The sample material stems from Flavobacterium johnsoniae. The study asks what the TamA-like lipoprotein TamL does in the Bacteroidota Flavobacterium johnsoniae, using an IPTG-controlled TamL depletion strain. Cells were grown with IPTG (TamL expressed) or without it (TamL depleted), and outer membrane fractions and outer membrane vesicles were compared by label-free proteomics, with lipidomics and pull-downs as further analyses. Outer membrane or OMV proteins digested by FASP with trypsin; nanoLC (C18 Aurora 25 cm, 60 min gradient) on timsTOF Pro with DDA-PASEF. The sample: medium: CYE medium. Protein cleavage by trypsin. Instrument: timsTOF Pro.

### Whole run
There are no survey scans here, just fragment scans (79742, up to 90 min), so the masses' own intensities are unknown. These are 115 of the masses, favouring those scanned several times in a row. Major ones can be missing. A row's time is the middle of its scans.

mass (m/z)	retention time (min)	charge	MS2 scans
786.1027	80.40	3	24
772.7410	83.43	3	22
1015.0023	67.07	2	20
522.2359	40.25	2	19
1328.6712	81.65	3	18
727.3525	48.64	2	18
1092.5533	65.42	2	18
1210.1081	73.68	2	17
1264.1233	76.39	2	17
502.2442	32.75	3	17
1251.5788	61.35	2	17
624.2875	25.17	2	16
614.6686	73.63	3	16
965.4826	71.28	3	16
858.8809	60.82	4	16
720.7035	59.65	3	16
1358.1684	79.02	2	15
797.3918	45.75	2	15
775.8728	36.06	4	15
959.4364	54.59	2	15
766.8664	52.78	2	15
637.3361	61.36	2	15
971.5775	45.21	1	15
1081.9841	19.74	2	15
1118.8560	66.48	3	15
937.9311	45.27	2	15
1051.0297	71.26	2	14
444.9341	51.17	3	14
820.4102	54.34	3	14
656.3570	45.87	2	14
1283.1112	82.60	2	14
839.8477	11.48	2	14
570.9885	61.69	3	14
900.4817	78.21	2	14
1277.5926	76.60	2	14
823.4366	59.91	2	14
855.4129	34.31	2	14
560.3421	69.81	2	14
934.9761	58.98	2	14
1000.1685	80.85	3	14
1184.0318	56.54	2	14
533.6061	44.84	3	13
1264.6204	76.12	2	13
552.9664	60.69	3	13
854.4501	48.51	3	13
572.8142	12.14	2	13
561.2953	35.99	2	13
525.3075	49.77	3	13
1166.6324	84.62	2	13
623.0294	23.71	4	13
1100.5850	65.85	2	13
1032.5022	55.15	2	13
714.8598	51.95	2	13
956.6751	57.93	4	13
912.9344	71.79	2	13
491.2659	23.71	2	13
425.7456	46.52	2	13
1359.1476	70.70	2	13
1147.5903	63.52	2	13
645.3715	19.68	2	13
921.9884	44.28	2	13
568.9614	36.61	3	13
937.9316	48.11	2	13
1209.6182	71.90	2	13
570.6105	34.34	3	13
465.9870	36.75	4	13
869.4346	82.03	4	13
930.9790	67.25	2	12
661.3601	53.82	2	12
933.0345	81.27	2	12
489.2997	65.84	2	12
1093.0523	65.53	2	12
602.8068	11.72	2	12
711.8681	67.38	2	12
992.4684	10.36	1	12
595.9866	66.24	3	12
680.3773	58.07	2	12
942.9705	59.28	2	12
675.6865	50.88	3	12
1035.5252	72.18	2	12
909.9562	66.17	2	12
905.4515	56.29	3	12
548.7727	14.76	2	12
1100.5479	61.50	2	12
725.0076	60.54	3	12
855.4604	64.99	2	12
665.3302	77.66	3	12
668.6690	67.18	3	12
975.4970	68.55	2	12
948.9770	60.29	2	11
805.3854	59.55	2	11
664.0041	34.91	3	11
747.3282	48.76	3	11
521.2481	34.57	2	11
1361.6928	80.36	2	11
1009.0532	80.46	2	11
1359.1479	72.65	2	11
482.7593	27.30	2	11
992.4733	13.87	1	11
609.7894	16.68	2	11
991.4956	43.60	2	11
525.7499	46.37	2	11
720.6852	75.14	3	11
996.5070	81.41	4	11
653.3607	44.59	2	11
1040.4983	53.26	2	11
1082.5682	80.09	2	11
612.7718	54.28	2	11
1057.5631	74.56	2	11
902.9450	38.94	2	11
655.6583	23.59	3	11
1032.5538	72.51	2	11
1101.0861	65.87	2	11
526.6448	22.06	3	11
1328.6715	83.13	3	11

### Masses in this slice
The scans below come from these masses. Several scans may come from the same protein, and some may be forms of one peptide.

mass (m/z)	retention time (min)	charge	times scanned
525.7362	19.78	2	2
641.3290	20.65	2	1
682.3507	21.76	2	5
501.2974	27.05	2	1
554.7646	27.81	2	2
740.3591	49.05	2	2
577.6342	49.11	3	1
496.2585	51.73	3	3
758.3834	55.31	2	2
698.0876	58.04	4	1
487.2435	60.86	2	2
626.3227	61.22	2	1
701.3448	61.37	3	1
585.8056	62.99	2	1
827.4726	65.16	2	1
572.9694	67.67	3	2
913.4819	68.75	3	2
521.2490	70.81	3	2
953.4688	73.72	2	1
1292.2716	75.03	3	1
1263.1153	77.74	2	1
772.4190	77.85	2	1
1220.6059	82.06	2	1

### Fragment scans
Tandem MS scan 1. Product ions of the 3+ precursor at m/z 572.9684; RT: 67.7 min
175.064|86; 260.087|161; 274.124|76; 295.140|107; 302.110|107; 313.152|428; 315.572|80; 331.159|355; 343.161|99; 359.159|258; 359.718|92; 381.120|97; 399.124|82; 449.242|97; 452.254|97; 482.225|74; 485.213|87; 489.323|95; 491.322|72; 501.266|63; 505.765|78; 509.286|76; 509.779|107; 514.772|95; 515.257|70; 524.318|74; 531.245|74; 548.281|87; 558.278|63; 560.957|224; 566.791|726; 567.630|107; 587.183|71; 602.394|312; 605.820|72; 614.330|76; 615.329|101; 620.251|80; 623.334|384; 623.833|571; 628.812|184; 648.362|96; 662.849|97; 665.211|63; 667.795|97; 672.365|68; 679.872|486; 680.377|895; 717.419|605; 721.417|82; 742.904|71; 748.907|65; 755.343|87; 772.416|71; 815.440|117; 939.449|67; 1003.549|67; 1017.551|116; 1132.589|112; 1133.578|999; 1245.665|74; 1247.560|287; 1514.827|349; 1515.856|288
Best match: IEDVNKDGIITSLGDK
Posterior probability: 0.30
Alternative assignments: SKPQAERSEMALLEK [0.25]
The evidence is split between these peptides.
Protein: SusC-like TonB-dependent receptor (Fjoh_4373, A5FBP7), if the peptide is right
Ions assigned (first sequence): y13++ 680.377, y10++ 509.779, y9++ 452.254, y5-H2O 501.266

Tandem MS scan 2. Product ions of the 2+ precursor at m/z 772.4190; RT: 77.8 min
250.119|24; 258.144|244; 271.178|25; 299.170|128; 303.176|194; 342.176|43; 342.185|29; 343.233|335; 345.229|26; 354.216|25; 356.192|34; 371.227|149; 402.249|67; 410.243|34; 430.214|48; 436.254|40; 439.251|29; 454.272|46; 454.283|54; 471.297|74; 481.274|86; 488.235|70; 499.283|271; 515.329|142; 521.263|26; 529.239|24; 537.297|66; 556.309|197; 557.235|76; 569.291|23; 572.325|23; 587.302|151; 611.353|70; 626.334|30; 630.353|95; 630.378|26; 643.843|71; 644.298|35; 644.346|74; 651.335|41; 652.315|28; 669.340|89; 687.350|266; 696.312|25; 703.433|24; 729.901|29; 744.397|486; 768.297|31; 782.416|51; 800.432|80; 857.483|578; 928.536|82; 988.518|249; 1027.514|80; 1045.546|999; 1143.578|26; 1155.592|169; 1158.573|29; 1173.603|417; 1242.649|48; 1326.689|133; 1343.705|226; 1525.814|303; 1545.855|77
Best match: SLGLQGMINDLVQR
Posterior probability: 0.99
Protein: Fused isobutyryl-CoA mutase (icmF, A5FHG1)
Ions assigned: y9 1045.546, y7 857.483, y6 744.397, y10 1173.603, a4 343.233, b5 499.283, b7 687.350, y8 988.518, b3 258.144, y12 1343.705, b6 556.309, y2 303.176, y10-H2O 1155.592, y10++ 587.302, b4 371.227, y4 515.329, y12-NH3 1326.689, GLQ internal 299.170, y5 630.353, b7-H2O 669.340, b5-H2O 481.274, b8 800.432, y11++ iso1 644.346, y11++ 643.843, y3 402.249, b8-H2O 782.416, LQGM internal 430.214, GLQG internal 356.192

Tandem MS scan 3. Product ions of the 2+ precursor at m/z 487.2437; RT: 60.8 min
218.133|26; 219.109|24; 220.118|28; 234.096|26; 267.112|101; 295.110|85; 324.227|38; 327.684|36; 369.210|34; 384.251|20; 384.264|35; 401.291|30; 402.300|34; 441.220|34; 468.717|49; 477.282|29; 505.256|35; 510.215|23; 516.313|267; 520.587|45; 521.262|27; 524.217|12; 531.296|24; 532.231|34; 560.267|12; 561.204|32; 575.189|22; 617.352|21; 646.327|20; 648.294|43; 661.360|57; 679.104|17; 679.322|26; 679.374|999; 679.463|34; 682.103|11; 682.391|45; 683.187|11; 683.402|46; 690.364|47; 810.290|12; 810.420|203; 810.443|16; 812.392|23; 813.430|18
Best match: YMYDLLR
Posterior probability: 0.99
Protein: Fused isobutyryl-CoA mutase (icmF, A5FHG1)
Ions assigned: y5 679.374, y4 516.313, y6 810.420, a2 267.112, b2 295.110, y5-H2O 661.360, y3-NH3 384.264, y3 401.291

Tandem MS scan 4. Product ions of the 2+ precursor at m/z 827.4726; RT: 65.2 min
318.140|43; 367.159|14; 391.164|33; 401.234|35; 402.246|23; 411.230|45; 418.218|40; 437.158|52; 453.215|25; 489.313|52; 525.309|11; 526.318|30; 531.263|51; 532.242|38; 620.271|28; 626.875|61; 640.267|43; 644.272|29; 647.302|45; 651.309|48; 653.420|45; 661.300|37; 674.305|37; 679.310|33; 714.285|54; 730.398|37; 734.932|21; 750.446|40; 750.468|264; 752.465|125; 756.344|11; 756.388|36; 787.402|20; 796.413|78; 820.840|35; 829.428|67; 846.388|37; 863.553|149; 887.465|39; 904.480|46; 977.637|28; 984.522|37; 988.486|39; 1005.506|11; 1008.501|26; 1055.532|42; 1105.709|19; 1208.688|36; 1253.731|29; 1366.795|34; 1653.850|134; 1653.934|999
Best match: SVTNFEILPKPPVGR
Posterior probability: 0.90
Protein: Glutamate synthase (NADH) small subunit (SAMN05444388_106101, A0A1M5PXA3)
Ions assigned: precursor 1653.934, y7 750.468, y8 863.553, y11++ 626.875, b5-H2O 531.263, b8 904.480, y4-NH3 411.230, y6 653.420, b8-NH3 887.465, b5-NH3 532.242, b9-NH3 984.522, b6-NH3 661.300, b11-H2O 1208.688, y12 1366.795, NFE internal 391.164, y5 525.309

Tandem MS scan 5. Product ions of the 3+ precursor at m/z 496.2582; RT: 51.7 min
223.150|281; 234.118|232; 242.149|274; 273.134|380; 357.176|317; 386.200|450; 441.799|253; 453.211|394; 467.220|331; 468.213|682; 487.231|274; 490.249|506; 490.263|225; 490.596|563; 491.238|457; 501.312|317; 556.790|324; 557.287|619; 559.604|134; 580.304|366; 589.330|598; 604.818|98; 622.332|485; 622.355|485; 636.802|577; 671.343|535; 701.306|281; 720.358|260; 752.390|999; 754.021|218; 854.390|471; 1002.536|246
Best match: QDIQIHYVSLDR
Posterior probability: 0.99
Protein: Sulfite reductase (Ferredoxin) (SAMN05444388_101434, A0A1M5GIU7)
Ions assigned: y6 752.390, b4-NH3 468.213, y9-NH3++ 557.287, y5 589.330, y11-NH3++ 671.343, b8-H2O++ 490.249, y3-NH3 386.200, b5-H2O 580.304, b4-H2O 467.220, y9-H2O++ 556.790, b3 357.176, IQ internal 242.149, HYVS internal 487.231, y8 1002.536, y4 490.263

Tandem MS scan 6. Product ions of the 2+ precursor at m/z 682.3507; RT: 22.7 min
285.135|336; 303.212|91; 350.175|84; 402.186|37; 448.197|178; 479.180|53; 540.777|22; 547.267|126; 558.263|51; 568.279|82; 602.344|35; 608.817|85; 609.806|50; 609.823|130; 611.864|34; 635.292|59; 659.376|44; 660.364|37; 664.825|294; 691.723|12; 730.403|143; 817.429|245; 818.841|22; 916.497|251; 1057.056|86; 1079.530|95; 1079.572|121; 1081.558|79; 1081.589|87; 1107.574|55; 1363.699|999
Best match: FHYVSAGMPAKR
Posterior probability: 0.99
Protein: Fused isobutyryl-CoA mutase (icmF, A5FHG1)
Ions assigned: precursor 1363.699, b2 285.135, y9 916.497, y8 817.429, b3 448.197, y7 730.403, b4 547.267, y10 1079.572, y2 303.212, y11++ 608.817, y6 659.376, y5 602.344

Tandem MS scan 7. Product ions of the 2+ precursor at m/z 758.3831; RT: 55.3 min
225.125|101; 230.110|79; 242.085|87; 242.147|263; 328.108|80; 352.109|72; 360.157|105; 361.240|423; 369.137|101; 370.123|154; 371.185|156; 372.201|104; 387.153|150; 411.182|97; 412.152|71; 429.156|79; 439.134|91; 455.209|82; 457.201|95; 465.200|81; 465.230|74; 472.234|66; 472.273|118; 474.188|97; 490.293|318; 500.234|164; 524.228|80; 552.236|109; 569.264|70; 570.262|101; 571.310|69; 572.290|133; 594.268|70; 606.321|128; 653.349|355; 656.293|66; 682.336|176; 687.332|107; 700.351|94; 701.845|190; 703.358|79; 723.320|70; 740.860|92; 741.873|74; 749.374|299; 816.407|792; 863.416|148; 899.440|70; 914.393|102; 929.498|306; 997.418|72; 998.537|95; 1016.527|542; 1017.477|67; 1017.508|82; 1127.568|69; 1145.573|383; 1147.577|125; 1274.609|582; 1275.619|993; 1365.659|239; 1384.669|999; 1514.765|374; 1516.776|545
Best match: IQEESLYYETLK
Posterior probability: 0.99
Protein: Fused isobutyryl-CoA mutase (icmF, A5FHG1)
Ions assigned: y11-H2O 1384.669, y6 816.407, y10 1274.609, y8 1016.527, y3 361.240, y9 1145.573, y5 653.349, y4 490.293, y7 929.498, precursor-H2O++ 749.374, b2 242.147, y11++ 701.845, b6-H2O 682.336, b4 500.234, b3 371.185, QEE internal 387.153, b7 863.416, y4-H2O 472.273, b2-NH3 225.125, QEE-H2O internal 369.137, y8-H2O 998.537, b6 700.351, b5-H2O 569.264, y9-H2O 1127.568

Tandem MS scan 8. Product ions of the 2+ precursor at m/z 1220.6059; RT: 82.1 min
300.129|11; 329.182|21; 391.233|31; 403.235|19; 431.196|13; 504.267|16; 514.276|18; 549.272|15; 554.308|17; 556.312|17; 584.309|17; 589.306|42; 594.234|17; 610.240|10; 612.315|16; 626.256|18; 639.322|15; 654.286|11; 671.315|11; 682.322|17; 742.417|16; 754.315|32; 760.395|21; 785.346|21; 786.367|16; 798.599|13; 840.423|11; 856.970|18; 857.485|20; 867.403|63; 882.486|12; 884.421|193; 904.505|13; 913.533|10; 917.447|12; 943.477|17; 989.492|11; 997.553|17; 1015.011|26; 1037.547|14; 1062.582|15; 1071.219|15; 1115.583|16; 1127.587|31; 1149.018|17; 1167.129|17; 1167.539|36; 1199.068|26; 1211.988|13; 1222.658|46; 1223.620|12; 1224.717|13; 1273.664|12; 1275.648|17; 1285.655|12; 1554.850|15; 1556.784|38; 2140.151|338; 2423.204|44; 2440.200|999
Best match: WNLQENVPGEFPFASGLYPFK
Posterior probability: 0.90
Protein: Fused isobutyryl-CoA mutase (icmF, A5FHG1)
Ions assigned: precursor 2440.200, b7 884.421, b7-NH3 867.403, y14 1556.784, b10 1167.539, y3 391.233, b6 785.346, y4 554.308, y8 882.486, y11 1273.664, b5-NH3 654.286, b5 671.315

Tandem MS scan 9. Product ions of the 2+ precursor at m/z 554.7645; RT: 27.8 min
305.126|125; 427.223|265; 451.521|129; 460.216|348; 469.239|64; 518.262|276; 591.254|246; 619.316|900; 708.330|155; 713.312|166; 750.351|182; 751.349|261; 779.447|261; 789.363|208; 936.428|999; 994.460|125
Best match: TAWMTANASR
Posterior probability: 0.90
Protein: Starch-binding associating with outer membrane (SAMN05444388_1079, A0A1M5QF66)
Ions assigned: y8 936.428, y6 619.316, y5 518.262, b5 591.254, y7 750.351

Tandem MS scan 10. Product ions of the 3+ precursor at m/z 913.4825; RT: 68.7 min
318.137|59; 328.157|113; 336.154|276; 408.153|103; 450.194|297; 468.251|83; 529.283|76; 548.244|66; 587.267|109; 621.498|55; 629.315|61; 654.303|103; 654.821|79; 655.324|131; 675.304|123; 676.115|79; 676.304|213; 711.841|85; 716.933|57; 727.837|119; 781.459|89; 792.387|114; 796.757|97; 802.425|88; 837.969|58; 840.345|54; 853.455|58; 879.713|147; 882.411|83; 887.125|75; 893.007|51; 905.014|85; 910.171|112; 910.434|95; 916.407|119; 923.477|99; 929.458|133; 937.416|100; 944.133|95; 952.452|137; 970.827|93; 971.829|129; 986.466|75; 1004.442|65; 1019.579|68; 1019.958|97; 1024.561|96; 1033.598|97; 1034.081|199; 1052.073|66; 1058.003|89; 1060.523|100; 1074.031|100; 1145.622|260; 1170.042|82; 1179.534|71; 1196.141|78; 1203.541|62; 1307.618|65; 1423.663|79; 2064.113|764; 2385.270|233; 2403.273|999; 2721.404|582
Best match: ILRPIPQSALDLNQNKDFPQNPGY
Posterior probability: 0.90
Protein: Starch-binding associating with outer membrane (SAMN05444388_1079, A0A1M5QF66)
Ions assigned: b21 2403.273, b18 2064.113, y4 450.194, y3 336.154, b21-H2O 2385.270, y17-NH3++ 952.452, y6 675.304, y11++ 654.303, y8 937.416, y10 1179.534, y11 1307.618, b16-NH3++ 893.007

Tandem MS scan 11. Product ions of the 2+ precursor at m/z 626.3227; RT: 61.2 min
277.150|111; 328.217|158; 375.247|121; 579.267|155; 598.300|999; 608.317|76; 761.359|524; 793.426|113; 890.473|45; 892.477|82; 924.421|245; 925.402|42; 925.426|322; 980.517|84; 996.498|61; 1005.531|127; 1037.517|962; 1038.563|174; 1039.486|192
Best match: TILYYPYYR
Posterior probability: 0.99
Protein: Starch-binding associating with outer membrane (SAMN05444388_1079, A0A1M5QF66)
Ions assigned: y4 598.300, y7 1037.517, y5 761.359, y6 924.421, b3 328.217

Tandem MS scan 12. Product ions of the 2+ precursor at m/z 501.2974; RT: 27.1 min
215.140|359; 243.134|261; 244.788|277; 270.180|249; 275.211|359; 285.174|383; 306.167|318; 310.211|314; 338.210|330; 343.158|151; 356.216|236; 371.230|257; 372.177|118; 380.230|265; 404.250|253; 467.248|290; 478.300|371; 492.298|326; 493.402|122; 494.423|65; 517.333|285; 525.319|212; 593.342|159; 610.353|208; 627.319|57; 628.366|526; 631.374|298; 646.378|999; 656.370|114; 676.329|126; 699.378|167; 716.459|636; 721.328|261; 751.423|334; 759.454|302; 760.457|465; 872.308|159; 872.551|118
Best match: EIIELEKK
Posterior probability: 0.99
Protein: Sulfite reductase (Ferredoxin) (SAMN05444388_101434, A0A1M5GIU7)
Ions assigned: y5 646.378, y5-H2O 628.366, a2 215.140, y2 275.211, b3-H2O 338.210, precursor-H2O++ 492.298, y6 759.454, b4-H2O 467.248, y4 517.333, y6++ 380.230, b2 243.134, y6-H2O++ 371.230, y3 404.250, b3 356.216, ELE internal 372.177, y7 872.551

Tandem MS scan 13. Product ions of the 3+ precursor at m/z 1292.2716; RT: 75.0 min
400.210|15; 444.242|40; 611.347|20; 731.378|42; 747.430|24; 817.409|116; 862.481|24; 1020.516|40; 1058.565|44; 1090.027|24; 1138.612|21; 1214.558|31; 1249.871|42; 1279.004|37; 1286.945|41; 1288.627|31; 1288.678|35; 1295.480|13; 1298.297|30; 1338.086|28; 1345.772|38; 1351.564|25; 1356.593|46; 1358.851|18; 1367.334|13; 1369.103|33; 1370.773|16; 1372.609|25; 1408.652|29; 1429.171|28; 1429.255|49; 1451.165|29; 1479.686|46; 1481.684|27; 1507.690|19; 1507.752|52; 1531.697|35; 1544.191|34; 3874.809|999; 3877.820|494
Best match: TTLQALYAIYDNC(cam)NSLHTNAYDEAITTPTEESVR
Posterior probability: 0.60
Protein: Fused isobutyryl-CoA mutase (icmF, A5FHG1), if the peptide is right
Ions assigned: precursor 3874.809, y7 817.409, b4 444.242, y24++ 1369.103, b21++ 1214.558, b8 862.481, b10 1138.612, b6-NH3 611.347

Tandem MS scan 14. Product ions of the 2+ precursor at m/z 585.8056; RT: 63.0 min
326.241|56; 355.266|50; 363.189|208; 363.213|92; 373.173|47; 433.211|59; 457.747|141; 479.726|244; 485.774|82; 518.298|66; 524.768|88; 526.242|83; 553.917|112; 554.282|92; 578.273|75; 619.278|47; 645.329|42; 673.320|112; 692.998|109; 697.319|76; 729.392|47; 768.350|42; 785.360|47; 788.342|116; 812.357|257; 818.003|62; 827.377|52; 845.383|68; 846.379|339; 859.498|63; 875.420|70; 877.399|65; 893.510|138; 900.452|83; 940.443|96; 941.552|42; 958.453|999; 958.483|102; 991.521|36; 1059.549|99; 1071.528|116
Best match: VLLGDFYTDK
Posterior probability: 0.99
Protein: Sulfite reductase (Ferredoxin) (SAMN05444388_101434, A0A1M5GIU7)
Ions assigned: y8 958.453, y8++ 479.726, y3 363.189, y6 788.342, y9 1071.528, y5 673.320, y8-H2O 940.443, y4 526.242, y7 845.383, b3 326.241

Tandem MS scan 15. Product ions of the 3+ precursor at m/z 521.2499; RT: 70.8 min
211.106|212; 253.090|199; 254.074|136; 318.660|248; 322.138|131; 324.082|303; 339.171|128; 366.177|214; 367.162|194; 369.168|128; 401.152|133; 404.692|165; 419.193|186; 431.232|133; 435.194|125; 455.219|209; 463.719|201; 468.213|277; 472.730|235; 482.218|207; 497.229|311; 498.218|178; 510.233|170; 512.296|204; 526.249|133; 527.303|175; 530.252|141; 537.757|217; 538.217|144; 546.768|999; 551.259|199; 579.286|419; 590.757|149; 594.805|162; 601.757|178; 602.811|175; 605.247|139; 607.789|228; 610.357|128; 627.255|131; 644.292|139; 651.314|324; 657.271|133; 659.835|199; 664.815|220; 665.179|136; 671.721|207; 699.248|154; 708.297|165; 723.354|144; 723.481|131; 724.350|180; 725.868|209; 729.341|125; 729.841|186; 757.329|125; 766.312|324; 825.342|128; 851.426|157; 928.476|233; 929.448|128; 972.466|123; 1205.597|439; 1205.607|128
Best match: NENLFDHLMEATK
Posterior probability: 0.90
Protein: Fused isobutyryl-CoA mutase (icmF, A5FHG1)
Ions assigned: y5 579.286, y11-NH3++ 651.314, y8++ 472.730, y9-NH3++ 537.757, y8-H2O++ 463.719, y11++ 659.835, y12++ 724.350, y10++ 602.811

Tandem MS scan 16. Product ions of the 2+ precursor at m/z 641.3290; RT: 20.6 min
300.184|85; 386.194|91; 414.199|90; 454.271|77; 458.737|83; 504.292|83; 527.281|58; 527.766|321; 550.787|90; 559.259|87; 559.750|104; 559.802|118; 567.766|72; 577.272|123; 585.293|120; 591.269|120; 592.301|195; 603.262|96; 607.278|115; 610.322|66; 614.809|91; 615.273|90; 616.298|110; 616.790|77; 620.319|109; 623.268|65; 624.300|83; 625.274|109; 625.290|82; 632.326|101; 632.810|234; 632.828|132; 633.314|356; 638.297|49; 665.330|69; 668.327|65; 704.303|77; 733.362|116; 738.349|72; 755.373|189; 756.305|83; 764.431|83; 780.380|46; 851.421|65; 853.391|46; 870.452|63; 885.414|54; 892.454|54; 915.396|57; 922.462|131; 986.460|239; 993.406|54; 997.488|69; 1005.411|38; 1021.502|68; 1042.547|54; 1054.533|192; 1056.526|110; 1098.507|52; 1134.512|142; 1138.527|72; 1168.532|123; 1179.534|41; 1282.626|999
Best match: LNGEIDHIENK
Posterior probability: 0.99
Protein: Fused isobutyryl-CoA mutase (icmF, A5FHG1)
Ions assigned: precursor-NH3++ iso1 633.314, y9++ 527.766, precursor-NH3++ 632.810, y9 1054.533, y6 755.373, precursor-H2O++ iso1 632.828, precursor-H2O++ 632.326, b4 414.199, b10-H2O++ 559.259, b6-H2O 624.300, b6-NH3 625.290, y6-NH3 738.349, y8 997.488, b9 1021.502, y7-NH3 851.421, b5 527.281, b8 892.454

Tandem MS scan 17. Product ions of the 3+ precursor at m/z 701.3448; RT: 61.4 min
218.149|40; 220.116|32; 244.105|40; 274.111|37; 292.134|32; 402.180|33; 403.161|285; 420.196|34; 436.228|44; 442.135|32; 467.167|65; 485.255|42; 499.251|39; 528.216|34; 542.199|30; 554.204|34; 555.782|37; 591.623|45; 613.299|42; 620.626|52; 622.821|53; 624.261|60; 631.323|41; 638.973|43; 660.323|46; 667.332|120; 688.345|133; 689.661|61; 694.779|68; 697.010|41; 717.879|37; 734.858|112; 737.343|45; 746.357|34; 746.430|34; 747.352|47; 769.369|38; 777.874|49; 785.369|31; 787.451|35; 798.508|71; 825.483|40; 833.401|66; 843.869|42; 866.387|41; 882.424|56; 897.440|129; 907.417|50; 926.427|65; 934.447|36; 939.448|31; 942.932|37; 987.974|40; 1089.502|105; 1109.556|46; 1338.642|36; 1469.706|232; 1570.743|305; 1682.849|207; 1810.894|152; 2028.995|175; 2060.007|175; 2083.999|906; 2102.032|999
Best match: QYQITMLDNLHNFHEAK
Posterior probability: 0.99
Protein: Fused isobutyryl-CoA mutase (icmF, A5FHG1)
Ions assigned: precursor 2102.032, b3-NH3 403.161, y14 1682.849, y15 1810.894, y15-NH3++ 897.440, y12++ 734.858, b9-H2O 1089.502, y14-NH3++ 833.401, y7 882.424, b6-H2O 747.352, y11-H2O++ 660.323, y9 1109.556, y5-H2O 613.299, y5 631.323, y2 218.149, b15++ 942.932, b15-NH3++ 934.447, b3 420.196, b3-H2O 402.180, b2 292.134, y13++ 785.369

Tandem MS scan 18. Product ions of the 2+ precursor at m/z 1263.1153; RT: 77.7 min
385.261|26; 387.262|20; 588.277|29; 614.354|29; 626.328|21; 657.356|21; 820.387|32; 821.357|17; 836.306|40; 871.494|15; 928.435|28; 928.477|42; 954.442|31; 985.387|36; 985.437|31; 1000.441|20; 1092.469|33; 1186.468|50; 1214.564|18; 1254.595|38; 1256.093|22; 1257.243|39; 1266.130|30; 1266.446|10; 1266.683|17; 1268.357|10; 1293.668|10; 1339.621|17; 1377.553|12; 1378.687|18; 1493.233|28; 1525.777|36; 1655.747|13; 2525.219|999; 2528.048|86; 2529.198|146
Best match: LGNNQFYYFSSYLGGAETGAPLR
Posterior probability: 0.60
Protein: Starch-binding associating with outer membrane (SAMN05444388_1079, A0A1M5QF66), if the peptide is right
Ions assigned: y10 928.477, precursor-NH3++ 1254.595, y15 1525.777, y6 614.354, y3 385.261, b8 1000.441, y14 1378.687

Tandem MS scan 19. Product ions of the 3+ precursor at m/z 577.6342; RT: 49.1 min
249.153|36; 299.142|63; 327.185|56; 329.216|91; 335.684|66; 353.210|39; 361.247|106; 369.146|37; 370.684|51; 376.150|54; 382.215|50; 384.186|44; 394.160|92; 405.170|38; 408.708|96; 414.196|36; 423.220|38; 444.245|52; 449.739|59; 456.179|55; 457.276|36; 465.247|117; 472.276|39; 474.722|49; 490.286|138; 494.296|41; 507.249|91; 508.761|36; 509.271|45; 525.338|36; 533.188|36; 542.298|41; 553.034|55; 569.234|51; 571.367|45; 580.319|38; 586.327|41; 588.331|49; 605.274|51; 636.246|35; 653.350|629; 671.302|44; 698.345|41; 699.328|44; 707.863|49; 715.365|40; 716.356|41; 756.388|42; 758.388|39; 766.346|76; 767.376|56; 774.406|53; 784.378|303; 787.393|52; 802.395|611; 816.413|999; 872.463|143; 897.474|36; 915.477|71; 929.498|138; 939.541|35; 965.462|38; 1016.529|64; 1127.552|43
Relative to scan 7, the neutral mass is about 215.13 Da heavier. Recurring here: that scan's y3, y4, y5, y6, y7 and y8. Moved by the same mass: scan 7's b2 to 457.276 (b4 here), b3 to 586.327 (b5 here), b4 to 715.365 (b6 here), b6 to 915.477 (b8 here).
Best match: SKIQEESLYYETLK
Posterior probability: 0.99
Protein: Fused isobutyryl-CoA mutase (icmF, A5FHG1)
Ions assigned: y6 816.413, y5 653.350, b7 802.395, b7-H2O 784.378, y4 490.286, y7 929.498, y7++ 465.247, y3 361.247, y6++ 408.708, YET internal 394.160, b3 329.216, b8 915.477, y8 1016.529, y5++ 327.185, YYE internal 456.179, YET-H2O internal 376.150, y9-H2O 1127.552, b5 586.327, b6-NH3 698.345, b6 715.365, y4-H2O 472.276, y12++ 758.388, b4 457.276, y8++ 508.761, b8-H2O 897.474

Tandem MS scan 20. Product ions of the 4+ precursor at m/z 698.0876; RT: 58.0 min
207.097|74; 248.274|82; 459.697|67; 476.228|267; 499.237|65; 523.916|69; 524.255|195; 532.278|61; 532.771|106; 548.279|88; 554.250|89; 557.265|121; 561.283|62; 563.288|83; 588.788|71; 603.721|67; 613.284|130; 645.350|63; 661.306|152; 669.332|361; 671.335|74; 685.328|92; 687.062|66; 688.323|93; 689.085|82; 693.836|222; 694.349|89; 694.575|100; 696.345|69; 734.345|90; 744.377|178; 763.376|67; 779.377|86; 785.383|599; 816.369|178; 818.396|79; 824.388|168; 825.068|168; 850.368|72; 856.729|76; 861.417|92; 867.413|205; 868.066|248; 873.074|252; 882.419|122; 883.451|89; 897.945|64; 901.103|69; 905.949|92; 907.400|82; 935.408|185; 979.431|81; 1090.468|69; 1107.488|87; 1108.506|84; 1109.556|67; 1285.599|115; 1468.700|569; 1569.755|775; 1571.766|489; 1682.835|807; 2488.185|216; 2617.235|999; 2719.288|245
Compared with scan 17, the neutral mass is about 687.31 Da heavier. The peaks in common include that scan's y7, y9, y13++ and y14. Moved by the same mass: scan 17's b2 to 979.431 (b8 here), b3 to 1107.488 (b9 here).
Best match: ATEEEKQYQITMLDNLHNFHEAK
Posterior probability: 0.99
Protein: Fused isobutyryl-CoA mutase (icmF, A5FHG1)
Ions assigned: y21 2617.235, y14 1682.835, y13 1569.755, y13++ 785.383, y12 1468.700, y11++ 669.332, y21+++ 873.074, precursor-NH3++++ 693.836, y20 2488.185, b7 816.369, b11++ 661.306, y7 882.419, b6 688.323, y15++ 905.949, b9++ 554.250, KQYQ internal 548.279, b9 1107.488, b8 979.431, y13+++ 523.916, b9-NH3 1090.468, y9 1109.556

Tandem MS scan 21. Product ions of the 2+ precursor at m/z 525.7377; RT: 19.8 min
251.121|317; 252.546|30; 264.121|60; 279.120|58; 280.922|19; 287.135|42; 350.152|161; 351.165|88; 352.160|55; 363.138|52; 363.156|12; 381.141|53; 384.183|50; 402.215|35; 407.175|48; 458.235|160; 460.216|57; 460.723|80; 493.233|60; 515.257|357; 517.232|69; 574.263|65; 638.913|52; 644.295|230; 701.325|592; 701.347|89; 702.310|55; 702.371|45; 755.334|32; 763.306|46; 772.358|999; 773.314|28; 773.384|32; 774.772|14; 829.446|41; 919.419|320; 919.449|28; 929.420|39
Best match: MFAGEGGPER
Posterior probability: 0.99
Protein: Fused isobutyryl-CoA mutase (icmF, A5FHG1)
Ions assigned: y8 772.358, y7 701.325, y5 515.257, y9 919.419, a2 251.121, y6 644.295, b3 350.152, y4 458.235, y7++ 351.165, precursor-NH3++ 517.232, b2 279.120, y9++ 460.216, y3-NH3 384.183, b4 407.175, y2-NH3 287.135, y8-NH3 755.334

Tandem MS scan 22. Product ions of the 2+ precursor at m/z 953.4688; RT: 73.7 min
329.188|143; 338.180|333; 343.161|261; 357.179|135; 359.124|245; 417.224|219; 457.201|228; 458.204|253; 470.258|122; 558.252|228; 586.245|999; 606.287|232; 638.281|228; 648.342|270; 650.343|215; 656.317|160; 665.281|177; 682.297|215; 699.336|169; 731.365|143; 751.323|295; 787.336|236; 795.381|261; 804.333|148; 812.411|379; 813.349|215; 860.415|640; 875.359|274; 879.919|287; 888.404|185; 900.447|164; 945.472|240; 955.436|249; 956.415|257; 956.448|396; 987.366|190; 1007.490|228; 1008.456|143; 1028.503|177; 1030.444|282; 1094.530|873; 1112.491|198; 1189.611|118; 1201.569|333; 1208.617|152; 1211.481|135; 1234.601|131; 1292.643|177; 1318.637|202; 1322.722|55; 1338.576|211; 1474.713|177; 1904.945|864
Best match: NLDNEIISFSENINQR
Posterior probability: 0.99
Protein: Lipopolysaccharide export system permease protein (SAMN05444388_106154, A0A1M5Q3Q0)
Ions assigned: b5 586.245, y9 1094.530, y7 860.415, b7 812.411, b3 343.161, b7-NH3 795.381, b4 457.201, a5 558.252, y8 1007.490, y3 417.224, b6-NH3 682.297, b9-H2O 1028.503, b6 699.336, NEI internal 357.179, NEII internal 470.258, y10-H2O 1189.611

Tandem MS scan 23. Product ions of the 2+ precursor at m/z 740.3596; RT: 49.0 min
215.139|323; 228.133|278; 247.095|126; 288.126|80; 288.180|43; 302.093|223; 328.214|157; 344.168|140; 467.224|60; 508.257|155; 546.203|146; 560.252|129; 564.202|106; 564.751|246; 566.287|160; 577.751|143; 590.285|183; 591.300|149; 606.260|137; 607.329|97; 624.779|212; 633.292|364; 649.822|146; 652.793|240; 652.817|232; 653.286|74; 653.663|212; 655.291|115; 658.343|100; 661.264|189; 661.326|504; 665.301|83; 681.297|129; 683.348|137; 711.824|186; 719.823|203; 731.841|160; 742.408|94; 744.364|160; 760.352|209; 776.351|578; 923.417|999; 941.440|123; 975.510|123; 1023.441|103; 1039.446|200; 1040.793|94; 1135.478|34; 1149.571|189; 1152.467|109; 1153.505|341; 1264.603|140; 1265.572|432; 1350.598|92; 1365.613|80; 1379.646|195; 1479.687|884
Best match: TILNDFDANGSGQK
Posterior probability: 0.90
Protein: Sulfite reductase (Ferredoxin) (SAMN05444388_101434, A0A1M5GIU7)
Ions assigned: y9 923.417, y8 776.351, y7 661.326, y12 1265.572, y12++ 633.292, b2 215.139, y12-NH3++ 624.779, y6 590.285, precursor-NH3++ 731.841, y11-NH3 1135.478

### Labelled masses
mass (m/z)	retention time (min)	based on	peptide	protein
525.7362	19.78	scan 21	MFAGEGGPER	icmF
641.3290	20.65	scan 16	LNGEIDHIENK	icmF
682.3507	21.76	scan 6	FHYVSAGMPAKR	icmF
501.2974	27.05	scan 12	EIIELEKK	Sulfite reductase (Ferredoxin) (A0A1M5GIU7)
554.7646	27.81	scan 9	TAWMTANASR	Starch-binding associating with outer membrane (A0A1M5QF66)
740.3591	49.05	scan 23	TILNDFDANGSGQK	Sulfite reductase (Ferredoxin) (A0A1M5GIU7)
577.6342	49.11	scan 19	SKIQEESLYYETLK	icmF
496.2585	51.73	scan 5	QDIQIHYVSLDR	Sulfite reductase (Ferredoxin) (A0A1M5GIU7)
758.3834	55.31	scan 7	IQEESLYYETLK	icmF
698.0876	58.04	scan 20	ATEEEKQYQITMLDNLHNFHEAK	icmF
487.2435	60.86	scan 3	YMYDLLR	icmF
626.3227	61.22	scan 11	TILYYPYYR	Starch-binding associating with outer membrane (A0A1M5QF66)
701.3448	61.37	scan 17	QYQITMLDNLHNFHEAK	icmF
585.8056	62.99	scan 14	VLLGDFYTDK	Sulfite reductase (Ferredoxin) (A0A1M5GIU7)
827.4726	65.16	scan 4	SVTNFEILPKPPVGR	Glutamate synthase (NADH) small subunit (A0A1M5PXA3)
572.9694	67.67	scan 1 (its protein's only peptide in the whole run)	IEDVNKDGIITSLGDK (only a guess)	SusC-like TonB-dependent receptor (A5FBP7), if the peptide is right (rests on one peptide)
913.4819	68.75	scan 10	ILRPIPQSALDLNQNKDFPQNPGY	Starch-binding associating with outer membrane (A0A1M5QF66)
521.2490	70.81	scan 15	NENLFDHLMEATK	icmF
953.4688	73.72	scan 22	NLDNEIISFSENINQR	Lipopolysaccharide export system permease protein (A0A1M5Q3Q0)
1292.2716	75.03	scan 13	TTLQALYAIYDNC(cam)NSLHTNAYDEAITTPTEESVR (uncertain)	icmF, if the peptide is right
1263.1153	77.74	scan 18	LGNNQFYYFSSYLGGAETGAPLR (uncertain)	Starch-binding associating with outer membrane (A0A1M5QF66), if the peptide is right
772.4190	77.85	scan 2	SLGLQGMINDLVQR	icmF
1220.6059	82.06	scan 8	WNLQENVPGEFPFASGLYPFK	icmF

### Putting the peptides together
- Scans 2, 3, 6, 7, 8, 15, 16, 17, 19, 20 and 21: 11 peptides of Fused isobutyryl-CoA mutase (icmF, A5FHG1). These scans cover residues 82-88, 129-142, 151-161, 577-597, 606-615, 620-631, 1032-1045, 1075-1097 and 1112-1124 of its 1146 residues. Scan 13 may belong here too.
- Scans 5, 12, 14 and 23: 4 peptides of Sulfite reductase (Ferredoxin) (SAMN05444388_101434, A0A1M5GIU7). These scans cover residues 16-23, 92-103, 333-342 and 509-522 of its 696 residues.
- Scans 9, 10 and 11: 3 peptides of Starch-binding associating with outer membrane (SAMN05444388_1079, A0A1M5QF66). These scans cover residues 335-343, 367-376 and 528-551 of its 551 residues. Scan 18 may belong here too.